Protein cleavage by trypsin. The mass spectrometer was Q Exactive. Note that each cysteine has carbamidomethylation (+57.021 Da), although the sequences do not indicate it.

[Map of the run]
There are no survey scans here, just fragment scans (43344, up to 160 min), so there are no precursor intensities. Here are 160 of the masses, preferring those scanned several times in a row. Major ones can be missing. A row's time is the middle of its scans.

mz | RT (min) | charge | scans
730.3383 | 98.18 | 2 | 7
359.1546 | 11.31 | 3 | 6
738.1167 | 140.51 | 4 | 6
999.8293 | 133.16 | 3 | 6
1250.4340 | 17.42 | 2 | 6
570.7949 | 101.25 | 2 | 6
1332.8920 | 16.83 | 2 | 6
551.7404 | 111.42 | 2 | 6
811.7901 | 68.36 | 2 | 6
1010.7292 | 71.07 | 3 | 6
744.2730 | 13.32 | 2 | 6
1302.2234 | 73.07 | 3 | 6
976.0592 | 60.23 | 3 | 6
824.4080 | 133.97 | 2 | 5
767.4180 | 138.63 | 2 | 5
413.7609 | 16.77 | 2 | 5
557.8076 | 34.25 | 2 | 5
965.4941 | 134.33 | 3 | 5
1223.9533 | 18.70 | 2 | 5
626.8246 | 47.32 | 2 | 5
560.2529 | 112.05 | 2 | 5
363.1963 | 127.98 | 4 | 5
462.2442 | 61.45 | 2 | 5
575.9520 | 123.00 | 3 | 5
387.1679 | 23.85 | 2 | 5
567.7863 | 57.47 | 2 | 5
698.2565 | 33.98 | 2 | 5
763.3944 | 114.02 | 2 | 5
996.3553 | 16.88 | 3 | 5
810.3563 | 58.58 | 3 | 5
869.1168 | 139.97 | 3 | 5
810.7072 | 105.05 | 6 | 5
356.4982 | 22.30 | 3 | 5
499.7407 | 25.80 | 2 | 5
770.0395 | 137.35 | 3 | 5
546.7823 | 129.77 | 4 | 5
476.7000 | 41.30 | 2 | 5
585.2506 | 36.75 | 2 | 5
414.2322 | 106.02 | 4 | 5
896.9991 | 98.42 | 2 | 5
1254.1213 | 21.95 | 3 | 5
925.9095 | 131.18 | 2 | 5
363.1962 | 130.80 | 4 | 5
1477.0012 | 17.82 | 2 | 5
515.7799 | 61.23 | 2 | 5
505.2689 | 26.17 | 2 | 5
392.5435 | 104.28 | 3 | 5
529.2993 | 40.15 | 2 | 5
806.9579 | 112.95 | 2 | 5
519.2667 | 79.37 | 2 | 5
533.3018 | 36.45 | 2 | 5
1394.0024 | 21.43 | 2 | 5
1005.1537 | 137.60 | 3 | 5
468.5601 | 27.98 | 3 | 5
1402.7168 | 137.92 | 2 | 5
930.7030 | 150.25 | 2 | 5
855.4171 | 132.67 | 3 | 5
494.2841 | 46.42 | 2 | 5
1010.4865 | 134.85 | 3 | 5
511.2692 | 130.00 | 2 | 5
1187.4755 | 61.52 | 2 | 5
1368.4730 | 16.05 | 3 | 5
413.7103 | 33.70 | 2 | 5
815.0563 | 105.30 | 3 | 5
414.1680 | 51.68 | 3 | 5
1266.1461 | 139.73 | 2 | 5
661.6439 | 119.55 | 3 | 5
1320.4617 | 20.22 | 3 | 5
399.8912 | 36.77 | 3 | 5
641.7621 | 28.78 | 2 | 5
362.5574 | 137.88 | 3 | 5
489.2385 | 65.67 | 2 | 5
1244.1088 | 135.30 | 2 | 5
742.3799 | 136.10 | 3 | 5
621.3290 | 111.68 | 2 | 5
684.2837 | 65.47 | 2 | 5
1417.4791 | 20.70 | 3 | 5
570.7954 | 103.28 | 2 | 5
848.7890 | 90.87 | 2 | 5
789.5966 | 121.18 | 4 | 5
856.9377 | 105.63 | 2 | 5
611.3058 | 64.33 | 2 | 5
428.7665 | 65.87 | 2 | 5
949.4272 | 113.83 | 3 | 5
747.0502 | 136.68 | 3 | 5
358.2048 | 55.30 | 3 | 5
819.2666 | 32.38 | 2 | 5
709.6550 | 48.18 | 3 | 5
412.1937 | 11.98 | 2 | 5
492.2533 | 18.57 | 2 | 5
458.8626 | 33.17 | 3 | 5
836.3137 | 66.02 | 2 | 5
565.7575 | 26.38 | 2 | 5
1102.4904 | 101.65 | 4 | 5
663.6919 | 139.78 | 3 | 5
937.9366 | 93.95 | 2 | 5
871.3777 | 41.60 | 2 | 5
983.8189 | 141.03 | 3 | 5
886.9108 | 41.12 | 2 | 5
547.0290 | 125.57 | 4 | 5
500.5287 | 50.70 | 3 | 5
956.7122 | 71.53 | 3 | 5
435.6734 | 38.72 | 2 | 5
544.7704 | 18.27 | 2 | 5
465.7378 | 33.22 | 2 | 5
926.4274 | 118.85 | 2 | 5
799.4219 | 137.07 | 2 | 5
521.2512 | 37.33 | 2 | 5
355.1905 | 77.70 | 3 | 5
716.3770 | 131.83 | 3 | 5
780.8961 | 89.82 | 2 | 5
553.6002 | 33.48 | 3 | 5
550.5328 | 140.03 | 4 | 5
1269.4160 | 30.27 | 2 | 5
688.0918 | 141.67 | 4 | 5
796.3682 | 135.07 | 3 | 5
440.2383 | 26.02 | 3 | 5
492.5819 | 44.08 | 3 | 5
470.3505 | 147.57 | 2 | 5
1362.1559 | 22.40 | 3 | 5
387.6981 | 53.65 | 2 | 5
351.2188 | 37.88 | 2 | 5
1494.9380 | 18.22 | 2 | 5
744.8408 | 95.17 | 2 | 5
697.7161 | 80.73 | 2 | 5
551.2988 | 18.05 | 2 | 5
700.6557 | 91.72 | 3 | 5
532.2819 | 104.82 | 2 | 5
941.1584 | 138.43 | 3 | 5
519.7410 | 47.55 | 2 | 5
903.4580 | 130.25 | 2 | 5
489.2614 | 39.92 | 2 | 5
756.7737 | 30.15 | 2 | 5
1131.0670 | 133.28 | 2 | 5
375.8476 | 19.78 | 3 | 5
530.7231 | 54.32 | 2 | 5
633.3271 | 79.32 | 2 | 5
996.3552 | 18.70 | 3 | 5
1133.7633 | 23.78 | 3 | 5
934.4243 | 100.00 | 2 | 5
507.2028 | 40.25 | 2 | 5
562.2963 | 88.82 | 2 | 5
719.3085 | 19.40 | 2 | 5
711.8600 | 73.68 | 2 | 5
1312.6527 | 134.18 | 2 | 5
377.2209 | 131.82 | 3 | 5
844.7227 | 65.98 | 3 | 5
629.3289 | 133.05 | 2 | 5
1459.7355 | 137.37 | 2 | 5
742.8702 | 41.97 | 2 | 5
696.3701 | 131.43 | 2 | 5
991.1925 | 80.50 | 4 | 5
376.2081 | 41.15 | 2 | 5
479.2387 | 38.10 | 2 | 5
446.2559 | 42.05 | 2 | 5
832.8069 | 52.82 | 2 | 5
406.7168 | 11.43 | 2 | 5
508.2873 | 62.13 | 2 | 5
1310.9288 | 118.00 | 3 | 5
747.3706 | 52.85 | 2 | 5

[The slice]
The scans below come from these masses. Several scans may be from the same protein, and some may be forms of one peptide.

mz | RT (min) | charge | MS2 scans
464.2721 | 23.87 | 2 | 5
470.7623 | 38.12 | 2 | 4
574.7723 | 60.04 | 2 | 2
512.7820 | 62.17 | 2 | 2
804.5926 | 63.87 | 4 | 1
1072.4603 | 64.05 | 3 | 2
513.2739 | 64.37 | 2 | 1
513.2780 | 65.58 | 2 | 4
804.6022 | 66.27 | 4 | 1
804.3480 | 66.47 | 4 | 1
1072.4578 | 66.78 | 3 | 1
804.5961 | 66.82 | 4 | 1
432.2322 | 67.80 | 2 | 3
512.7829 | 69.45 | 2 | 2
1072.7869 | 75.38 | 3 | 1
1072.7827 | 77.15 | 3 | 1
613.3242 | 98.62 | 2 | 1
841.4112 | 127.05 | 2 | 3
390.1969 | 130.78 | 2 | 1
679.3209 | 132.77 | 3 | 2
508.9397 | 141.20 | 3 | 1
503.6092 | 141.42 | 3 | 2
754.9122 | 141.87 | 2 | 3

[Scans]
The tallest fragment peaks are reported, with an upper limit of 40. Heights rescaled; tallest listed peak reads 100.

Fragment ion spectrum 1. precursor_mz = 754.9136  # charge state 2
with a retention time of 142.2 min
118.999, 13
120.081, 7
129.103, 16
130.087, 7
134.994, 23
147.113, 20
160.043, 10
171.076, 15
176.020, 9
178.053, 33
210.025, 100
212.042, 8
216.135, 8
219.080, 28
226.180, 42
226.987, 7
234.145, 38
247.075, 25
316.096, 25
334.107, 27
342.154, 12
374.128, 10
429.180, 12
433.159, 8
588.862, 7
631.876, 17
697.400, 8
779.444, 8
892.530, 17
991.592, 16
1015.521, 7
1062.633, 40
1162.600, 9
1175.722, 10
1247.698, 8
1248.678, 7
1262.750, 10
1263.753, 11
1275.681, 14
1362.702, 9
ID: DMSIAVLREFLSK (very strong, 99%)
Labelled peaks: 120.08: imm(F); 129.10: y1-H2O+; 130.09: y1-NH3+; 147.11: y1+; 216.14: y2-H2O+; 219.08: a2+; 234.15: y2+; 247.08: b2+; 316.10: b3-H2O+; 334.11: b3+; 429.18: b4-H2O+; 631.88: y11++; 697.40: y12++; 779.44: y6+; 892.53: y7+; 991.59: y8+; 1015.52: b9+; 1062.63: y9+; 1162.60: b10+; 1175.72: y10+; 1262.75: y11+; 1263.75: y11+ iso1; 1275.68: b11+; 1362.70: b12+

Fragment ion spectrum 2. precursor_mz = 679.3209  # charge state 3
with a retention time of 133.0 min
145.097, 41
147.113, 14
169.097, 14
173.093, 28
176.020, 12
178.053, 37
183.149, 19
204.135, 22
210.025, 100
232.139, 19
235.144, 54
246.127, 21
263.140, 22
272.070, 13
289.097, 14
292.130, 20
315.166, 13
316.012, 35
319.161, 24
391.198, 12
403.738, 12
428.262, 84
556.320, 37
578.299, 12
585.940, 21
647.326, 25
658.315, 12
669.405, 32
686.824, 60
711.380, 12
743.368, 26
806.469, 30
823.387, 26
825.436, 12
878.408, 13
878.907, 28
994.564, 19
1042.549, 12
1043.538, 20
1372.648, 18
ID: VYQCIGCDSFHLQPVGR (very strong, 99%)
Labelled peaks: 232.14: y2+; 235.14: a2+; 263.14: b2+; 289.10: int(QC); 292.13: int(YQ); 391.20: b3+; 403.74: y7++; 428.26: y4+; 556.32: y5+; 578.30: y10++; 658.32: y11++; 669.41: y6+; 686.82: y12++; 743.37: y13++; 806.47: y7+; 823.39: y14++; 878.41: y15-H2O++; 878.91: y15-NH3++; 1372.65: y12+

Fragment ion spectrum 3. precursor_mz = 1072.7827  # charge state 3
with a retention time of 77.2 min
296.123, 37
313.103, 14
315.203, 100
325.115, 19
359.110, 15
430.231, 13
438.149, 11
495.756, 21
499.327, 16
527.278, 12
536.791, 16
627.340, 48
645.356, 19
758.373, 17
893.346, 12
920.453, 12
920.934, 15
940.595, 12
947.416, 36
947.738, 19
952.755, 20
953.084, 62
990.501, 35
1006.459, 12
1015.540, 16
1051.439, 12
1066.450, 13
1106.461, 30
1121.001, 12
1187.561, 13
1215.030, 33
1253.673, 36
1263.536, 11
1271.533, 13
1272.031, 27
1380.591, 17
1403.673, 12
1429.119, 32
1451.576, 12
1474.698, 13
ID: EETPSEN[Deamidated]GMNN[Deamidated]GDHEVASEDGPSSVSKDPAK (moderate, 75%); EETPSEN[Deamidated]GMN[Deamidated]NGDHEVASEDGPSSVSKDPAK (very weak, 10%)
The fragments leave the site open.
Labelled peaks for the first candidate: 315.20: y3+; 430.23: y4+; 536.79: y11++; 627.34: y6-H2O+; 645.36: y6+; 920.45: y18++; 1006.46: y20++; 1015.54: y10+; 1121.00: y22++; 1215.03: y24++; 1263.54: y25-H2O++; 1380.59: y27++; 1403.67: y14+; 1429.12: y28++; 1451.58: b28++; 1474.70: y15+

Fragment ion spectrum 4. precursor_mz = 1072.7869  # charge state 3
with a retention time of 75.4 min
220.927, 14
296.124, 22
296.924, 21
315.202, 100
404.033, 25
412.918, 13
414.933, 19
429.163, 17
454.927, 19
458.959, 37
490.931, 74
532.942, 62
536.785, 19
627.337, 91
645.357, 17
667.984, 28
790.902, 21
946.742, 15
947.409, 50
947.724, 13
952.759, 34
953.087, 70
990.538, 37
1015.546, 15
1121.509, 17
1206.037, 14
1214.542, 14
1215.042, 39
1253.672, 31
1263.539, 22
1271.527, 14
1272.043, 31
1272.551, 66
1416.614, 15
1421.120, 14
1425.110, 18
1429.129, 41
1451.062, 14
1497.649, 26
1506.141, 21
ID: EETPSEN[Deamidated]GMNN[Deamidated]GDHEVASEDGPSSVSKDPAK (weak, 45%); EETPSEN[Deamidated]GMN[Deamidated]NGDHEVASEDGPSSVSKDPAK (very weak, 10%); something unlisted (weak, 45%)
The fragments leave the site open.
Labelled peaks for the first candidate: 315.20: y3+; 429.16: int(PSEN[Deamidated]); 536.79: y11++; 627.34: y6-H2O+; 645.36: y6+; 1015.55: y10+; 1206.04: y24-H2O++; 1215.04: y24++; 1263.54: y25-H2O++; 1272.55: y25++; 1429.13: y28++

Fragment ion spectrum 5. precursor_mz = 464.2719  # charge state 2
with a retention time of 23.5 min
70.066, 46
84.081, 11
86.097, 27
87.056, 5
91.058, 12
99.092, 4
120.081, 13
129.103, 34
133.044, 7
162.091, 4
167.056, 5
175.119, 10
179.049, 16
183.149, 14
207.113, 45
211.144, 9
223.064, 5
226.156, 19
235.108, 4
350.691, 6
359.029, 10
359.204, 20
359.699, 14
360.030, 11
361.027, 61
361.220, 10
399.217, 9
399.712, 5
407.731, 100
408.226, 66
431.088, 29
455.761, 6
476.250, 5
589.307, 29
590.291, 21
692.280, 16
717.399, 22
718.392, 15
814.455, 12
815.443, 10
ID: LPKNNSVR (very strong, 98%)
Labelled peaks: 70.07: imm(P); 84.08: imm(K-NH3); 86.10: imm(L/I); 87.06: imm(N); 175.12: y1+; 183.15: a2+; 211.14: b2+; 226.16: int(PK); 350.69: y6-NH3++; 359.20: y6++; 361.22: y3+; 399.22: y7-NH3++; 407.73: y7++; 455.76: prec-NH3++; 589.31: y5+; 717.40: y6+; 814.46: y7+

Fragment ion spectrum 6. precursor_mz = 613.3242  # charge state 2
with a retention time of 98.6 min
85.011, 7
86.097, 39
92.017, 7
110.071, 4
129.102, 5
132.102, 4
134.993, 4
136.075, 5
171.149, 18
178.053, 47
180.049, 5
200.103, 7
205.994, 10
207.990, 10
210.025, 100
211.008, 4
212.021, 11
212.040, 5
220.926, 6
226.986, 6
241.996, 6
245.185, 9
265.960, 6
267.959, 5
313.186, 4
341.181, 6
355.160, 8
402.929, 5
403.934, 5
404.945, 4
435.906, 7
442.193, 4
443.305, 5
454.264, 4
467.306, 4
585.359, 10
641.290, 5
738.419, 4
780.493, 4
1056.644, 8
ID: AQSPEQPGSVIL (moderate, 65%); something unlisted (very weak, 35%)
Labelled peaks: 86.10: imm(L/I); 132.10: y1+; 200.10: b2+; 245.19: y2+; 585.36: y6+; 641.29: b6+

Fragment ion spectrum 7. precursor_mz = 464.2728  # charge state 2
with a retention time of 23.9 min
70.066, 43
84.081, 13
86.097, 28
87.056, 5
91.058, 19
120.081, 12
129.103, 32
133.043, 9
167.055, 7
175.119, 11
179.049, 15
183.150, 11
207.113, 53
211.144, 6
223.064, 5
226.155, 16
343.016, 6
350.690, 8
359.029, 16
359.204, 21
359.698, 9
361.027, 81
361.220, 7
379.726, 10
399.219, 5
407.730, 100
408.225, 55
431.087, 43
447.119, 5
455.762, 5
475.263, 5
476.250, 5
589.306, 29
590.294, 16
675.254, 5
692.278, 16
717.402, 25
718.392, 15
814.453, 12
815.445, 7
Same precursor as scan 5 and at about the same time. Recurring here: that scan's b2+, y1+, y3+, y5+, y6+, y6++, y7+ and y7++.
ID: LPKNNSVR (very strong, 99%)
Labelled peaks: 70.07: imm(P); 84.08: imm(K-NH3); 86.10: imm(L/I); 87.06: imm(N); 175.12: y1+; 183.15: a2+; 211.14: b2+; 350.69: y6-NH3++; 359.20: y6++; 361.22: y3+; 399.22: y7-NH3++; 407.73: y7++; 455.76: prec-NH3++; 475.26: y4+; 589.31: y5+; 717.40: y6+; 814.45: y7+

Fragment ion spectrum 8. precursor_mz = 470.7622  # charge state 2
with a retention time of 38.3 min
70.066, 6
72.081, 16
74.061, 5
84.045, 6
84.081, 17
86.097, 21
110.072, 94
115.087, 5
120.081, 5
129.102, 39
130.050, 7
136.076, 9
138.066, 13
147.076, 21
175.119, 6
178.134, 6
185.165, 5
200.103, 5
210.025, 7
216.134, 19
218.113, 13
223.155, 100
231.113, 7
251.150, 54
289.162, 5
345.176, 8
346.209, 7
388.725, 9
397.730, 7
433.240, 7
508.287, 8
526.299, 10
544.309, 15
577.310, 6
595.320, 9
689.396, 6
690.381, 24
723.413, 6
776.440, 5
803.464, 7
ID: HIGSLSKAQ (very strong, 99%)
Labelled peaks: 84.05: imm(Q-NH3); 84.08: imm(K-NH3); 86.10: imm(L/I); 110.07: imm(H); 130.05: y1-NH3+; 147.08: y1+; 200.10: y2-H2O+; 216.13: int(SK); 218.11: y2+; 223.16: a2+; 251.15: b2+; 289.16: b6-H2O++; 345.18: int(GSLS); 346.21: y3+; 388.73: b8-H2O++; 397.73: b8++; 433.24: y4+; 508.29: b5+; 577.31: b6-H2O+; 595.32: b6+; 690.38: y7+; 723.41: b7+; 776.44: b8-H2O+; 803.46: y8+

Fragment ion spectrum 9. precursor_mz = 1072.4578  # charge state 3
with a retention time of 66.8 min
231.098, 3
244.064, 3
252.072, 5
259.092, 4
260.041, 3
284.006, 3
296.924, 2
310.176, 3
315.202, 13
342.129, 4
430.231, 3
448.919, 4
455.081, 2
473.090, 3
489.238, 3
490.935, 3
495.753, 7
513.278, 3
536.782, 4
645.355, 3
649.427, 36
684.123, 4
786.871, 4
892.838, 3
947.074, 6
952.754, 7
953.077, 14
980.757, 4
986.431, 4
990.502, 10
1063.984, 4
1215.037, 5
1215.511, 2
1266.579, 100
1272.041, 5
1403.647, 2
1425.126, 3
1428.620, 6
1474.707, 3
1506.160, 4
ID: EETPSENGMNN[Deamidated]GDHEVASEDGPSSVSKDPAK (moderate, 70%); something unlisted (very weak, 30%)
Labelled peaks: 231.10: a2+; 259.09: b2+; 315.20: y3+; 342.13: b3-H2O+; 430.23: y4+; 536.78: y11++; 645.36: y6+; 986.43: y29+++; 1063.98: y21++; 1215.04: y24++; 1272.04: y25++; 1403.65: y14+; 1428.62: y28++; 1474.71: y15+

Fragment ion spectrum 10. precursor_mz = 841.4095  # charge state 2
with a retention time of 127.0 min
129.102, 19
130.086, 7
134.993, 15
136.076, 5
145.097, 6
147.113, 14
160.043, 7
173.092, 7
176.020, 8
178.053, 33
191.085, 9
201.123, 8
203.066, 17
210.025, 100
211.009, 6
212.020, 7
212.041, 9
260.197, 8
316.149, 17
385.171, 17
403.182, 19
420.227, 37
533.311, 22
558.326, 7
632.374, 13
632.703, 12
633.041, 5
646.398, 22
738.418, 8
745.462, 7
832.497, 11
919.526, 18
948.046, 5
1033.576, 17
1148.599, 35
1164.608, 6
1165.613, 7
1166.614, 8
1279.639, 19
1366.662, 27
ID: SDISMDNSSVLLCLK (very strong, 99%)
Labelled peaks: 129.10: y1-H2O+; 130.09: y1-NH3+; 147.11: y1+; 201.12: int(IS); 203.07: b2+; 260.20: y2+; 316.15: b3+; 385.17: b4-H2O+; 403.18: b4+; 420.23: y3+; 533.31: y4+; 646.40: y5+; 745.46: y6+; 832.50: y7+; 919.53: y8+; 1033.58: y9+; 1148.60: y10+; 1279.64: y11+; 1366.66: y12+

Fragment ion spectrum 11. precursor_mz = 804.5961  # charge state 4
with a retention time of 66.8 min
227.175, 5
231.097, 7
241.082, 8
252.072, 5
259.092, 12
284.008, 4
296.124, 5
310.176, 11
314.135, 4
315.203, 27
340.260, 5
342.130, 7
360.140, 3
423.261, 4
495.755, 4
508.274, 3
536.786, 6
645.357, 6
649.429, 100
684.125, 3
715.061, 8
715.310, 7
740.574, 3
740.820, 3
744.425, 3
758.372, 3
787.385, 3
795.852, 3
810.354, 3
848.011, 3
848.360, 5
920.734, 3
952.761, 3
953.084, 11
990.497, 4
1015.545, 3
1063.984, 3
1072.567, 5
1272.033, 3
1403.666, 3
ID: EETPSENGMNN[Deamidated]GDHEVASEDGPSSVSKDPAK (weak, 60%); EETPSEN[Deamidated]GMNNGDHEVASEDGPSSVSKDPAK (very weak, 15%); something unlisted (very weak, 25%)
The fragments leave the site open.
Labelled peaks for the first candidate: 231.10: a2+; 241.08: b2-H2O+; 259.09: b2+; 296.12: int(PSE-H2O); 314.14: int(PSE); 315.20: y3+; 342.13: b3-H2O+; 360.14: b3+; 508.27: y10++; 536.79: y11++; 645.36: y6+; 744.43: y7+; 787.39: y16++; 810.35: y24+++; 848.36: y25+++; 1015.55: y10+; 1063.98: y21++; 1072.57: y11+; 1403.67: y14+

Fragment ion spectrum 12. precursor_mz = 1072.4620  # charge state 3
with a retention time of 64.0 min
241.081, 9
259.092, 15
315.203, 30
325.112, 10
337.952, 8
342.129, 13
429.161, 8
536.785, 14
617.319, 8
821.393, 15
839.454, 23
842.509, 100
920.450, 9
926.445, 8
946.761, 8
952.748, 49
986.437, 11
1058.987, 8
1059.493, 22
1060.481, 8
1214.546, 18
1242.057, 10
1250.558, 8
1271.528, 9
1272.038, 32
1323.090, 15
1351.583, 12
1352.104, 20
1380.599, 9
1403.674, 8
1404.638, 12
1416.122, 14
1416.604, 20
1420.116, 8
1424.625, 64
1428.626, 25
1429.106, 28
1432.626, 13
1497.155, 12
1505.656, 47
ID: EETPSEN[Deamidated]GMNNGDHEVASEDGPSSVSKDPAK (moderate, 70%); EETPSENGMNNGDHEVASEDGPSSVSKDPAK picked at isotope +1 (very weak, 15%); something unlisted (very weak, 15%)
The 1 Da shift has two readings: isotope or deamidation.
Labelled peaks for the first candidate: 241.08: b2-H2O+; 259.09: b2+; 315.20: y3+; 342.13: b3-H2O+; 429.16: int(PSEN[Deamidated]); 536.79: y11++; 920.45: y18++; 952.75: y28+++; 986.44: y29+++; 1214.55: y24++; 1272.04: y25++; 1403.67: y14+; 1420.12: y28-NH3++; 1428.63: y28++

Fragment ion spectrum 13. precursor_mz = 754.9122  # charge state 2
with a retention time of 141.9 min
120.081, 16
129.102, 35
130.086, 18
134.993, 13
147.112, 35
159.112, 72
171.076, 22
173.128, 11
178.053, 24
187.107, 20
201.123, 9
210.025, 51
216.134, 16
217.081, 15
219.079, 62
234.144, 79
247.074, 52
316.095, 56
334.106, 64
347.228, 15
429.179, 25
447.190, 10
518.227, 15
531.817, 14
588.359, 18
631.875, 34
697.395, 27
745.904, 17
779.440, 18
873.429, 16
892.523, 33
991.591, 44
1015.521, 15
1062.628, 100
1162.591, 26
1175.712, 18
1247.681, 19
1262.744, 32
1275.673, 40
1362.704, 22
The same precursor as scan 1 and at about the same time. Recurring here: that scan's y6+, y7+, y8+, y9+, y10+, y11+, y11++ and y12++.
ID: DMSIAVLREFLSK (very strong, 99%)
Labelled peaks: 120.08: imm(F); 129.10: y1-H2O+; 130.09: y1-NH3+; 147.11: y1+; 173.13: int(SI-CO); 201.12: int(SI); 216.13: y2-H2O+; 219.08: a2+; 234.14: y2+; 247.07: b2+; 316.10: b3-H2O+; 334.11: b3+; 347.23: y3+; 429.18: b4-H2O+; 447.19: b4+; 518.23: b5+; 531.82: y9++; 588.36: y10++; 631.88: y11++; 697.40: y12++; 745.90: prec-H2O++; 779.44: y6+; 892.52: y7+; 991.59: y8+; 1015.52: b9+; 1062.63: y9+; 1162.59: b10+; 1175.71: y10+; 1247.68: a11+; 1262.74: y11+; 1275.67: b11+; 1362.70: b12+

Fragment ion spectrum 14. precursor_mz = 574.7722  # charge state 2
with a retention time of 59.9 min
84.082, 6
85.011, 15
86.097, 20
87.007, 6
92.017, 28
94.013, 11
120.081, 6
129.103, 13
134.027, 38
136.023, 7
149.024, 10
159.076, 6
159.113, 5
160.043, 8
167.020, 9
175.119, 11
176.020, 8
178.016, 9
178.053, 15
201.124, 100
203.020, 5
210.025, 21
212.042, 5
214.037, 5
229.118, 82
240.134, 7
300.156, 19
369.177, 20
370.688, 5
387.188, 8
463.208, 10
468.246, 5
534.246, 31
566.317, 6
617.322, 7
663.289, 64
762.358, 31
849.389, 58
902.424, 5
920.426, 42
ID: DLASVEACQR (very strong, 99%)
Labelled peaks: 86.10: imm(L/I); 159.08: int(AS); 175.12: y1+; 201.12: a2+; 229.12: b2+; 300.16: b3+; 369.18: b4-H2O+; 387.19: b4+; 463.21: y3+; 468.25: b5-H2O+; 534.25: y4+; 663.29: y5+; 762.36: y6+; 849.39: y7+; 902.42: y8-H2O+; 920.43: y8+

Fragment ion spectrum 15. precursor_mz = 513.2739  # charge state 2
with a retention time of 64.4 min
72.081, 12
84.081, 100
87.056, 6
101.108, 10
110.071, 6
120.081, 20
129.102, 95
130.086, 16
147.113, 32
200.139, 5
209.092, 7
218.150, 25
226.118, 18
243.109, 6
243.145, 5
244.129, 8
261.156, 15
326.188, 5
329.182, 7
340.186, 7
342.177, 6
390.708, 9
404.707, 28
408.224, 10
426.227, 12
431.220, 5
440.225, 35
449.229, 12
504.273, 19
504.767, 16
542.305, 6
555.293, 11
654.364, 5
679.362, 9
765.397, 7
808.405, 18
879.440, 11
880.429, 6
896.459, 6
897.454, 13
ID: KNQ[Deamidated]VFFNK (moderate, 75%); KN[Deamidated]QVFFNK (very weak, 20%)
The fragments leave the site open.
Labelled peaks for the first candidate: 72.08: imm(V); 84.08: imm(K-NH3); 87.06: imm(N); 101.11: a1+; 120.08: imm(F); 129.10: y1-H2O+; 130.09: y1-NH3+; 147.11: y1+; 226.12: b2-NH3+; 243.15: b2+; 244.13: y2-NH3+; 261.16: y2+; 408.22: y3+; 431.22: b7-H2O++; 440.23: b7++; 449.23: y7++; 504.27: prec-H2O++; 504.77: prec-NH3++; 555.29: y4+; 654.36: y5+; 765.40: b6+; 879.44: b7+; 880.43: y7-NH3+; 897.45: y7+

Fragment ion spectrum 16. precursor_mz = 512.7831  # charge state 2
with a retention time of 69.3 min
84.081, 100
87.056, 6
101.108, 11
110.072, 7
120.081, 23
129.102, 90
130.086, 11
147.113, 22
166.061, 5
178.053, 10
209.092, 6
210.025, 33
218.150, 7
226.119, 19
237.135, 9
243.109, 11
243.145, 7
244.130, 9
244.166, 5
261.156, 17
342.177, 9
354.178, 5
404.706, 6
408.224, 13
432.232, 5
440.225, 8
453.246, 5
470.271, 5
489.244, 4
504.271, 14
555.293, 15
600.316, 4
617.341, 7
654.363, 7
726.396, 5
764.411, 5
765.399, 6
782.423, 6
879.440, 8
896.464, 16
ID: KNQVFFNK (very strong, 99%)
Labelled peaks: 84.08: imm(K-NH3); 87.06: imm(N); 101.11: a1+; 120.08: imm(F); 129.10: y1-H2O+; 130.09: y1-NH3+; 147.11: y1+; 226.12: b2-NH3+; 243.11: int(NQ); 243.15: b2+; 244.13: y2-NH3+; 261.16: y2+; 342.18: int(NQV); 354.18: b3-NH3+; 408.22: y3+; 440.23: y7-NH3++; 453.25: b4-NH3+; 470.27: b4+; 489.24: int(NQVF); 504.27: prec-NH3++; 555.29: y4+; 600.32: b5-NH3+; 617.34: b5+; 654.36: y5+; 764.41: b6+; 765.40: y6-NH3+; 782.42: y6+; 879.44: y7-NH3+; 896.46: y7+

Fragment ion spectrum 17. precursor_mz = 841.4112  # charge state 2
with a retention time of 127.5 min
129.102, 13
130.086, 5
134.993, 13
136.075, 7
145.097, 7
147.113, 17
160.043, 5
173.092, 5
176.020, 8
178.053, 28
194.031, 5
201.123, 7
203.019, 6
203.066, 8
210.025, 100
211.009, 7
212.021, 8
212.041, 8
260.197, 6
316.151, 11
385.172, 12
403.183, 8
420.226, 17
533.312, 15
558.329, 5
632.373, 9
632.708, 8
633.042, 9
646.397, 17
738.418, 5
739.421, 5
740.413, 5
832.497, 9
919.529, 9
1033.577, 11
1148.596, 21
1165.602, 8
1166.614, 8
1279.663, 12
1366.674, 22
The same precursor as scan 10 and at about the same time. The peaks in common include that scan's y3+, y4+, y5+, y7+, y8+, y9+, y10+ and y12+.
ID: SDISMDNSSVLLCLK (very strong, 99%)
Labelled peaks: 129.10: y1-H2O+; 130.09: y1-NH3+; 147.11: y1+; 201.12: int(IS); 203.07: b2+; 260.20: y2+; 316.15: b3+; 385.17: b4-H2O+; 403.18: b4+; 420.23: y3+; 533.31: y4+; 646.40: y5+; 832.50: y7+; 919.53: y8+; 1033.58: y9+; 1148.60: y10+; 1366.67: y12+

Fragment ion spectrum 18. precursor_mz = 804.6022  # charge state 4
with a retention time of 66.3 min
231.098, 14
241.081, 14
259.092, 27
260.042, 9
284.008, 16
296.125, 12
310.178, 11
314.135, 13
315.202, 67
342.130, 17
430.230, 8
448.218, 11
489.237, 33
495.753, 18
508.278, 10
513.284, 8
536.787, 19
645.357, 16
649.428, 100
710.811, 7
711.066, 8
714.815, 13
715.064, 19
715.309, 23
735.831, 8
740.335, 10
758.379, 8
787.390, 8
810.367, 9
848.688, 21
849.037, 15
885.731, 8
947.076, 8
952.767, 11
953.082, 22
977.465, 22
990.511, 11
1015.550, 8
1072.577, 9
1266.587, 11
ID: EETPSENGMNNGDHEVASEDGPSSVSKDPAK picked at isotope +1 (weak, 50%); something unlisted (weak, 50%)
Labelled peaks: 231.10: a2+; 241.08: b2-H2O+; 259.09: b2+; 296.13: int(PSE-H2O); 314.14: int(PSE); 315.20: y3+; 342.13: b3-H2O+; 430.23: y4+; 508.28: y10++; 536.79: y11++; 645.36: y6+; 787.39: y16++; 1015.55: y10+; 1072.58: y11+

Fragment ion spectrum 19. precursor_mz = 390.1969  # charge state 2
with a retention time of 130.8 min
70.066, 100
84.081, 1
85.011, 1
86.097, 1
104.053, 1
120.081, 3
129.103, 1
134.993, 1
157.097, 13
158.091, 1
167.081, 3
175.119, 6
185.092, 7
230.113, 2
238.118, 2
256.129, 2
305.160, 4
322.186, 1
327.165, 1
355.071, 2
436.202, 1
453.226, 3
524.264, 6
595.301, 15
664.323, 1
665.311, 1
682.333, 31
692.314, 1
ID: PSAAMFR (very strong, 99%)
Labelled peaks: 70.07: imm(P); 104.05: imm(M); 120.08: imm(F); 157.10: a2+; 158.09: y1-NH3+; 167.08: b2-H2O+; 175.12: y1+; 185.09: b2+; 230.11: int(SAA); 238.12: b3-H2O+; 256.13: b3+; 305.16: y2-NH3+; 322.19: y2+; 327.17: b4+; 436.20: y3-NH3+; 453.23: y3+; 524.26: y4+; 595.30: y5+; 664.32: y6-H2O+; 665.31: y6-NH3+; 682.33: y6+

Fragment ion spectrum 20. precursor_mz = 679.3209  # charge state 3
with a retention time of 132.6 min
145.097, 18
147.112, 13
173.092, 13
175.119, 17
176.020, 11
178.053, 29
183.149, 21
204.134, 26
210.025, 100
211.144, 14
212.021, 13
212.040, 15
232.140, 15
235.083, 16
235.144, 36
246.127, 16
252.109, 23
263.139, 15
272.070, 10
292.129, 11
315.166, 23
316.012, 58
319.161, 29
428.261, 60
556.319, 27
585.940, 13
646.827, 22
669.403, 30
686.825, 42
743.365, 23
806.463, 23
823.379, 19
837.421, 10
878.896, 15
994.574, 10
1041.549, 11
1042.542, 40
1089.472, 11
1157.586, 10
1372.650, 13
Same precursor as scan 2 and at about the same time. Shared peaks include that scan's y4+, y5+, y6+, y7+, y12+, y12++, y13++ and y14++.
ID: VYQCIGCDSFHLQPVGR (very strong, 99%)
Labelled peaks: 175.12: y1+; 232.14: y2+; 235.14: a2+; 263.14: b2+; 428.26: y4+; 556.32: y5+; 669.40: y6+; 686.83: y12++; 743.37: y13++; 806.46: y7+; 823.38: y14++; 878.90: y15-NH3++; 1372.65: y12+

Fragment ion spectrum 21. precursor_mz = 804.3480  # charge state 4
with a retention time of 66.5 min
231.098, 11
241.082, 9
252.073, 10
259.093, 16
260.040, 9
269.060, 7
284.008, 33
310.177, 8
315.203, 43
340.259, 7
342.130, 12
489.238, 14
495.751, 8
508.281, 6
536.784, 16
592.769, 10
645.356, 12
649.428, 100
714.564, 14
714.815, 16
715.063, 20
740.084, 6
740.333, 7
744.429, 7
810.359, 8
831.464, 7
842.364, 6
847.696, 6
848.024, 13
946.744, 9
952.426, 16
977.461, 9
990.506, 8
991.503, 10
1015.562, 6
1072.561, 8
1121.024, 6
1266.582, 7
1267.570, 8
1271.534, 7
ID: EETPSENGMNNGDHEVASEDGPSSVSKDPAK (strong, 90%)
Labelled peaks: 231.10: a2+; 241.08: b2-H2O+; 259.09: b2+; 315.20: y3+; 342.13: b3-H2O+; 508.28: y10++; 536.78: y11++; 645.36: y6+; 714.56: y28++++; 714.82: y28++++ iso1; 715.06: y28++++ iso2; 744.43: y7+; 831.46: y8+; 952.43: y28+++; 1015.56: y10+; 1072.56: y11+; 1271.53: y25++

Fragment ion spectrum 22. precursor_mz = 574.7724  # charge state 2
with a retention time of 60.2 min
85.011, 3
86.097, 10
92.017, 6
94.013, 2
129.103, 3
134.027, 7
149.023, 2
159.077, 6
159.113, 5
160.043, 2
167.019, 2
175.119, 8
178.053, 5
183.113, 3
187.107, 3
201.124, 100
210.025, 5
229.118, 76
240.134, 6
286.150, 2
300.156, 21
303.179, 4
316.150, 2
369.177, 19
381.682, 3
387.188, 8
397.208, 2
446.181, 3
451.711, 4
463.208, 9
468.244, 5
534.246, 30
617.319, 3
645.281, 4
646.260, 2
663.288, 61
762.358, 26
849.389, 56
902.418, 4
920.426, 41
Same precursor as scan 14 and at about the same time. The peaks in common include that scan's b4+, y1+, y3+, y4+, y5+, y6+, y7+ and y8+.
ID: DLASVEACQR (very strong, 99%)
Labelled peaks: 86.10: imm(L/I); 159.08: int(AS); 159.11: int(SV-CO); 175.12: y1+; 187.11: int(SV); 201.12: a2+; 229.12: b2+; 286.15: y2-NH3+; 300.16: b3+; 303.18: y2+; 316.15: int(SVE); 369.18: b4-H2O+; 381.68: y6++; 387.19: b4+; 446.18: y3-NH3+; 451.71: y8-H2O++; 463.21: y3+; 468.24: b5-H2O+; 534.25: y4+; 645.28: y5-H2O+; 646.26: y5-NH3+; 663.29: y5+; 762.36: y6+; 849.39: y7+; 902.42: y8-H2O+; 920.43: y8+

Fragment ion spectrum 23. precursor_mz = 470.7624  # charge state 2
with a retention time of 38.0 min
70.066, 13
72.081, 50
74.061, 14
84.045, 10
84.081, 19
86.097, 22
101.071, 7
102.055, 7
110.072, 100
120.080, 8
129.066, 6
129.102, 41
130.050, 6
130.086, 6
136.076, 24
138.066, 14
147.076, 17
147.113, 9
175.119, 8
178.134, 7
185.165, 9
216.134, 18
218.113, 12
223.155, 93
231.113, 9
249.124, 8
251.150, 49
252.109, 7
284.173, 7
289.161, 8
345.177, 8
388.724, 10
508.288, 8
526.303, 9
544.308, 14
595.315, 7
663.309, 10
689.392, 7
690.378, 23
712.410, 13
Same precursor as scan 8 and at about the same time. The peaks in common include scan 8's b2+, b5+, b6+, y1+, y2+ and y7+.
ID: HIGSLSKAQ (very strong, 98%)
Labelled peaks: 84.05: imm(Q-NH3); 84.08: imm(K-NH3); 86.10: imm(L/I); 101.07: imm(Q); 110.07: imm(H); 129.07: y1-H2O+; 130.05: y1-NH3+; 147.08: y1+; 216.13: int(SK); 218.11: y2+; 223.16: a2+; 251.15: b2+; 289.16: b6-H2O++; 345.18: int(GSLS); 388.72: b8-H2O++; 508.29: b5+; 595.32: b6+; 690.38: y7+

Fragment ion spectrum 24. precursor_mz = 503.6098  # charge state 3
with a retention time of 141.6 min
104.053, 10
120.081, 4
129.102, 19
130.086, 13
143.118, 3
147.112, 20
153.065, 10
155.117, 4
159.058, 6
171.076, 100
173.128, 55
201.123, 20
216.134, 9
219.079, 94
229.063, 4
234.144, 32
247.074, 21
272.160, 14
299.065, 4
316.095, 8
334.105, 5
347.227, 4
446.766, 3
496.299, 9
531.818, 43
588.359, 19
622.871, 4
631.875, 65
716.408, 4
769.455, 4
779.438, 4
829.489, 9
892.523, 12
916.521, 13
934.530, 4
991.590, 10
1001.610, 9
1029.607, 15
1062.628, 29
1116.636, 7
The same neutral mass as scan 13, in a different charge state and at about the same time. Recurring here: that scan's y3+, y6+, y7+, y8+, y9+, y9++, y10++ and y11++.
ID: DMSIAVLREFLSK (very strong, 99%)
Labelled peaks: 104.05: imm(M); 120.08: imm(F); 129.10: y1-H2O+; 130.09: y1-NH3+; 147.11: y1+; 173.13: int(SI-CO); 201.12: int(SI); 216.13: y2-H2O+; 219.08: a2+; 229.06: b2-H2O+; 234.14: y2+; 247.07: b2+; 272.16: int(SIA); 316.10: b3-H2O+; 334.11: b3+; 347.23: y3+; 446.77: y7++; 496.30: y8++; 531.82: y9++; 588.36: y10++; 622.87: y11-H2O++; 631.88: y11++; 779.44: y6+; 892.52: y7+; 991.59: y8+; 1062.63: y9+

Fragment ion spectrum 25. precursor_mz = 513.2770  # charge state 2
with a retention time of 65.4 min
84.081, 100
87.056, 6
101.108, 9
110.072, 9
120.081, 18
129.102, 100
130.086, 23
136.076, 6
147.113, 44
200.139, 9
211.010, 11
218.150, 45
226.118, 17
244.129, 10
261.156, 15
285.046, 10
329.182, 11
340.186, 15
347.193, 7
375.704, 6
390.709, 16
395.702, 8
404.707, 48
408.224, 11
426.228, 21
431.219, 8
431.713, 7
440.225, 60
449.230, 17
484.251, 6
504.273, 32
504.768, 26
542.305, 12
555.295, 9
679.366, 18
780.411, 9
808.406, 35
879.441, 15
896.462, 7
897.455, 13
Against scan 16, the neutral mass is about 0.99 Da heavier. Shared peaks include that scan's y1+, y2+, y3+ and y4+. Shifted by that mass: scan 16's b2+ to 244.13, y7+ to 897.46.
ID: KN[Deamidated]QVFFNK (weak, 60%); KNQ[Deamidated]VFFNK (very weak, 25%); RKQEHEAK (very weak, 5%)
Labelled peaks for the first candidate: 84.08: imm(K-NH3); 87.06: imm(N); 101.11: a1+; 120.08: imm(F); 129.10: y1-H2O+; 130.09: y1-NH3+; 147.11: y1+; 226.12: b2-H2O+; 244.13: b2+; 261.16: y2+; 408.22: y3+; 431.22: b7-H2O++; 431.71: b7-NH3++; 440.23: b7++; 449.23: y7++; 504.27: prec-H2O++; 504.77: prec-NH3++; 555.30: y4+; 879.44: b7+; 897.46: y7+

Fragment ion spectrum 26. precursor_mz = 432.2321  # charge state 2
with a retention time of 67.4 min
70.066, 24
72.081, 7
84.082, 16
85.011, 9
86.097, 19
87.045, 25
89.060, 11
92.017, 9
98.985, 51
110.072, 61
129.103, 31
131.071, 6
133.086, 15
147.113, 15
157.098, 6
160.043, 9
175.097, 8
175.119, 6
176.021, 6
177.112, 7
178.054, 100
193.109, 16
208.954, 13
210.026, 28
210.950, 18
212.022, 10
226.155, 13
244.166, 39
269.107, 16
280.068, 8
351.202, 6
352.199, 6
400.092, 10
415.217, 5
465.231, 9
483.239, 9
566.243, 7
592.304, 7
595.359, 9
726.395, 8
ID: HMLTHPK (very strong, 98%)
Labelled peaks: 70.07: imm(P); 84.08: imm(K-NH3); 86.10: imm(L/I); 110.07: imm(H); 129.10: y1-H2O+; 147.11: y1+; 226.16: y2-H2O+; 244.17: y2+; 269.11: b2+; 352.20: int(LTH); 465.23: b4-H2O+; 483.24: b4+; 595.36: y5+; 726.40: y6+

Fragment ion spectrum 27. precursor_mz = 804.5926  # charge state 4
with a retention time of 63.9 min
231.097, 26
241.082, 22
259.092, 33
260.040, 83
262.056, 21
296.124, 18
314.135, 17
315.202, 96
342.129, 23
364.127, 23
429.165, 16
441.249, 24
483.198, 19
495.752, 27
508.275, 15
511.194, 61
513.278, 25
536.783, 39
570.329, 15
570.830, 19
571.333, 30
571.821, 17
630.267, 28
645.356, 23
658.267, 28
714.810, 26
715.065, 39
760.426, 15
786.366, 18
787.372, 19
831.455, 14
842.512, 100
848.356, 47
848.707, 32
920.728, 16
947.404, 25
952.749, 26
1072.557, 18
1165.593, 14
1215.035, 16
ID: EETPSENGMNN[Deamidated]GDHEVASEDGPSSVSKDPAK (weak, 50%); EETPSEN[Deamidated]GMNNGDHEVASEDGPSSVSKDPAK (very weak, 25%); EETPSENGMN[Deamidated]NGDHEVASEDGPSSVSKDPAK (very weak, 10%); something unlisted (very weak, 15%)
The fragments leave the site open.
Labelled peaks for the first candidate: 231.10: a2+; 241.08: b2-H2O+; 259.09: b2+; 296.12: int(PSE-H2O); 314.14: int(PSE); 315.20: y3+; 342.13: b3-H2O+; 508.28: y10++; 536.78: y11++; 645.36: y6+; 714.81: y28++++; 715.07: y28++++ iso1; 831.46: y8+; 848.36: y25+++; 952.75: y28+++; 1072.56: y11+; 1215.04: y24++

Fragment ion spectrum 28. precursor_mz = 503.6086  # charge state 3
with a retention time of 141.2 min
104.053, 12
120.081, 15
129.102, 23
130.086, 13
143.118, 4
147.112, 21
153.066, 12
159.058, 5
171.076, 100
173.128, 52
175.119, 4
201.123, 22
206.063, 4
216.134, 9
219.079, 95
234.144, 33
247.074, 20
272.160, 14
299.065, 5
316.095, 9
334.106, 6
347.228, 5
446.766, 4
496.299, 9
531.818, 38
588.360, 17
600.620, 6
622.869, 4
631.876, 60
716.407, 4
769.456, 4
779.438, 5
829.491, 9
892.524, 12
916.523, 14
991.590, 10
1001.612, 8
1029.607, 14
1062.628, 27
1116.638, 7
The same precursor as scan 24 and at about the same time. The peaks in common include that scan's y7+, y7++, y8+, y8++, y9+, y9++, y10++ and y11++.
ID: DMSIAVLREFLSK (very strong, 99%)
Labelled peaks: 104.05: imm(M); 120.08: imm(F); 129.10: y1-H2O+; 130.09: y1-NH3+; 147.11: y1+; 173.13: int(SI-CO); 201.12: int(SI); 216.13: y2-H2O+; 219.08: a2+; 234.14: y2+; 247.07: b2+; 272.16: int(SIA); 316.10: b3-H2O+; 334.11: b3+; 347.23: y3+; 446.77: y7++; 496.30: y8++; 531.82: y9++; 588.36: y10++; 622.87: y11-H2O++; 631.88: y11++; 779.44: y6+; 892.52: y7+; 991.59: y8+; 1062.63: y9+

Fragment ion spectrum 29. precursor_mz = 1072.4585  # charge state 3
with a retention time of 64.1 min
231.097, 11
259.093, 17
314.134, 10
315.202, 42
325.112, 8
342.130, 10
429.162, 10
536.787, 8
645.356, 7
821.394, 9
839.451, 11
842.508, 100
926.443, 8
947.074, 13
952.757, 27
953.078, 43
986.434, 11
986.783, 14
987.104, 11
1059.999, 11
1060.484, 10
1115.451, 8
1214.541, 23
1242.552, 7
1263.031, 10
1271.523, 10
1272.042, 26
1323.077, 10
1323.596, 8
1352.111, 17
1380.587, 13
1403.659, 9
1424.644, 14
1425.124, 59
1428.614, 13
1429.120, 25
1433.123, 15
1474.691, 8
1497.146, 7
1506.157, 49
Relative to scan 21, the neutral mass is about 0.99 Da heavier. The peaks in common include that scan's b2+, y3+, y6+ and y11++. Moved by the same mass, divided by the ion's charge: that scan's y25++ to 1272.04.
ID: EETPSEN[Deamidated]GMNNGDHEVASEDGPSSVSKDPAK (strong, 85%); something unlisted (very weak, 15%)
Labelled peaks: 231.10: a2+; 259.09: b2+; 314.13: int(PSE); 315.20: y3+; 342.13: b3-H2O+; 429.16: int(PSEN[Deamidated]); 536.79: y11++; 645.36: y6+; 986.43: y29+++; 1214.54: y24++; 1263.03: y25-H2O++; 1272.04: y25++; 1403.66: y14+; 1428.61: y28++; 1429.12: y28++ iso1; 1474.69: y15+

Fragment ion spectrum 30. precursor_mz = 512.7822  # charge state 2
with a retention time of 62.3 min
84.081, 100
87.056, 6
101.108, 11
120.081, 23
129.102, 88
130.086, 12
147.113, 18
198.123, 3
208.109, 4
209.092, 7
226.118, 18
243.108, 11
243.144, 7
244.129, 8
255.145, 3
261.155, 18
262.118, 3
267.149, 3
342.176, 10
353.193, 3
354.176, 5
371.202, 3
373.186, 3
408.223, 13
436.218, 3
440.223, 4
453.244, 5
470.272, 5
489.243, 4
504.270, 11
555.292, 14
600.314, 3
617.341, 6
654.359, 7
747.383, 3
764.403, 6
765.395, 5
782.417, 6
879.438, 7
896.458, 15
The same precursor as scan 16, but 7 min earlier. Shared peaks include that scan's b6+, y1+, y2+, y3+, y4+, y5+, y6+ and y7+.
ID: KNQVFFNK (very strong, 99%)
Labelled peaks: 84.08: imm(K-NH3); 87.06: imm(N); 101.11: a1+; 120.08: imm(F); 129.10: y1-H2O+; 130.09: y1-NH3+; 147.11: y1+; 226.12: b2-NH3+; 243.11: int(NQ); 243.14: b2+; 244.13: y2-NH3+; 261.16: y2+; 262.12: int(FN); 342.18: int(NQV); 353.19: b3-H2O+; 354.18: b3-NH3+; 371.20: b3+; 408.22: y3+; 440.22: y7-NH3++; 453.24: b4-NH3+; 470.27: b4+; 489.24: int(NQVF); 504.27: prec-NH3++; 555.29: y4+; 600.31: b5-NH3+; 617.34: b5+; 654.36: y5+; 747.38: b6-NH3+; 764.40: b6+; 765.40: y6-NH3+; 782.42: y6+; 879.44: y7-NH3+; 896.46: y7+

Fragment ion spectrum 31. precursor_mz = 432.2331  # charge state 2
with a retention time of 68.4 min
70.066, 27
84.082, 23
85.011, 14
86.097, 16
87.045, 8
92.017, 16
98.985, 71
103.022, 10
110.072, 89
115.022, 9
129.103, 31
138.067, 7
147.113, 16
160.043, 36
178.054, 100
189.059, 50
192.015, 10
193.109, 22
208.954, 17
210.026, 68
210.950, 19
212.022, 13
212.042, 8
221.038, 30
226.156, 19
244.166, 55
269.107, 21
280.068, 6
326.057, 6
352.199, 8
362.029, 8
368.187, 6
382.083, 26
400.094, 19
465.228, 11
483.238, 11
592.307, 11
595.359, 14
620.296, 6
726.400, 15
The same precursor as scan 26. Recurring here: that scan's b2+, b4+, y1+, y2+, y5+ and y6+.
ID: HMLTHPK (very strong, 99%)
Labelled peaks: 70.07: imm(P); 84.08: imm(K-NH3); 86.10: imm(L/I); 110.07: imm(H); 129.10: y1-H2O+; 147.11: y1+; 226.16: y2-H2O+; 244.17: y2+; 269.11: b2+; 352.20: int(LTH); 465.23: b4-H2O+; 483.24: b4+; 592.31: a5+; 595.36: y5+; 620.30: b5+; 726.40: y6+

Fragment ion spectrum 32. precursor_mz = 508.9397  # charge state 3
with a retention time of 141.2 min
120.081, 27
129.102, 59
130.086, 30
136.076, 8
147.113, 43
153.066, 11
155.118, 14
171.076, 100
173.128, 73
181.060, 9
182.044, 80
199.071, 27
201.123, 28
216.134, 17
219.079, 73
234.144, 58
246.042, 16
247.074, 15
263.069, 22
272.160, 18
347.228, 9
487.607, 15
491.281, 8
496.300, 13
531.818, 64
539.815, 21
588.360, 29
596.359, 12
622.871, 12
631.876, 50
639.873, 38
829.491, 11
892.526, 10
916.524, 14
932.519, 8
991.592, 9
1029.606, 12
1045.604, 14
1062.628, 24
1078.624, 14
Compared with scan 1, the neutral mass is about 15.98 Da heavier. Shared peaks include scan 1's y1+, y2+, y7+, y8+, y9+ and y11++.
ID: DM[Oxidation]SIAVLREFLSK (very strong, 99%)
Labelled peaks: 120.08: imm(F); 129.10: y1-H2O+; 130.09: y1-NH3+; 147.11: y1+; 199.07: b2-CH4SO+; 216.13: y2-H2O+; 234.14: y2+; 263.07: b2+; 272.16: int(SIA); 347.23: y3+; 487.61: prec-CH4SO+++; 496.30: y8++; 531.82: y9++; 588.36: y10++; 622.87: y11-H2O++; 631.88: y11++; 892.53: y7+; 991.59: y8+; 1045.60: y9-NH3+; 1062.63: y9+

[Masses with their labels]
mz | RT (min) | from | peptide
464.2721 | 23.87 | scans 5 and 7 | LPKNNSVR
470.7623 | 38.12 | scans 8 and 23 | HIGSLSKAQ
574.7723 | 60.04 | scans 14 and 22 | DLASVEACQR
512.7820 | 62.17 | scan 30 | KNQVFFNK
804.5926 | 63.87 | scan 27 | EETPSENGMNN[Deamidated]GDHEVASEDGPSSVSKDPAK (site uncertain)
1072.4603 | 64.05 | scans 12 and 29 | EETPSEN[Deamidated]GMNNGDHEVASEDGPSSVSKDPAK
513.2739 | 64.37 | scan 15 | KNQ[Deamidated]VFFNK (site uncertain)
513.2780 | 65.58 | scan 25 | KN[Deamidated]QVFFNK (modification uncertain)
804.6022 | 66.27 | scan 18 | EETPSENGMNNGDHEVASEDGPSSVSKDPAK picked at isotope +1 (uncertain)
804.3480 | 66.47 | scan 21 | EETPSENGMNNGDHEVASEDGPSSVSKDPAK
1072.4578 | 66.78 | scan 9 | EETPSENGMNN[Deamidated]GDHEVASEDGPSSVSKDPAK (uncertain)
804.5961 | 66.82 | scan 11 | EETPSENGMNN[Deamidated]GDHEVASEDGPSSVSKDPAK (uncertain)
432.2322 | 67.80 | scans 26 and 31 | HMLTHPK
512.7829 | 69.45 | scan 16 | KNQVFFNK
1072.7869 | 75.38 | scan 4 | EETPSEN[Deamidated]GMNN[Deamidated]GDHEVASEDGPSSVSKDPAK (only a guess)
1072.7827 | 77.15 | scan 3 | EETPSEN[Deamidated]GMNN[Deamidated]GDHEVASEDGPSSVSKDPAK (site uncertain)
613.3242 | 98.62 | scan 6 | AQSPEQPGSVIL (uncertain)
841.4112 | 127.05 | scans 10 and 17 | SDISMDNSSVLLCLK
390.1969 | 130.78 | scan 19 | PSAAMFR
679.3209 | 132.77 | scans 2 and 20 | VYQCIGCDSFHLQPVGR
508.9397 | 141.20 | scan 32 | DM[Oxidation]SIAVLREFLSK
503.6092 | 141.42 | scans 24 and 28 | DMSIAVLREFLSK
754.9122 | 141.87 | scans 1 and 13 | DMSIAVLREFLSK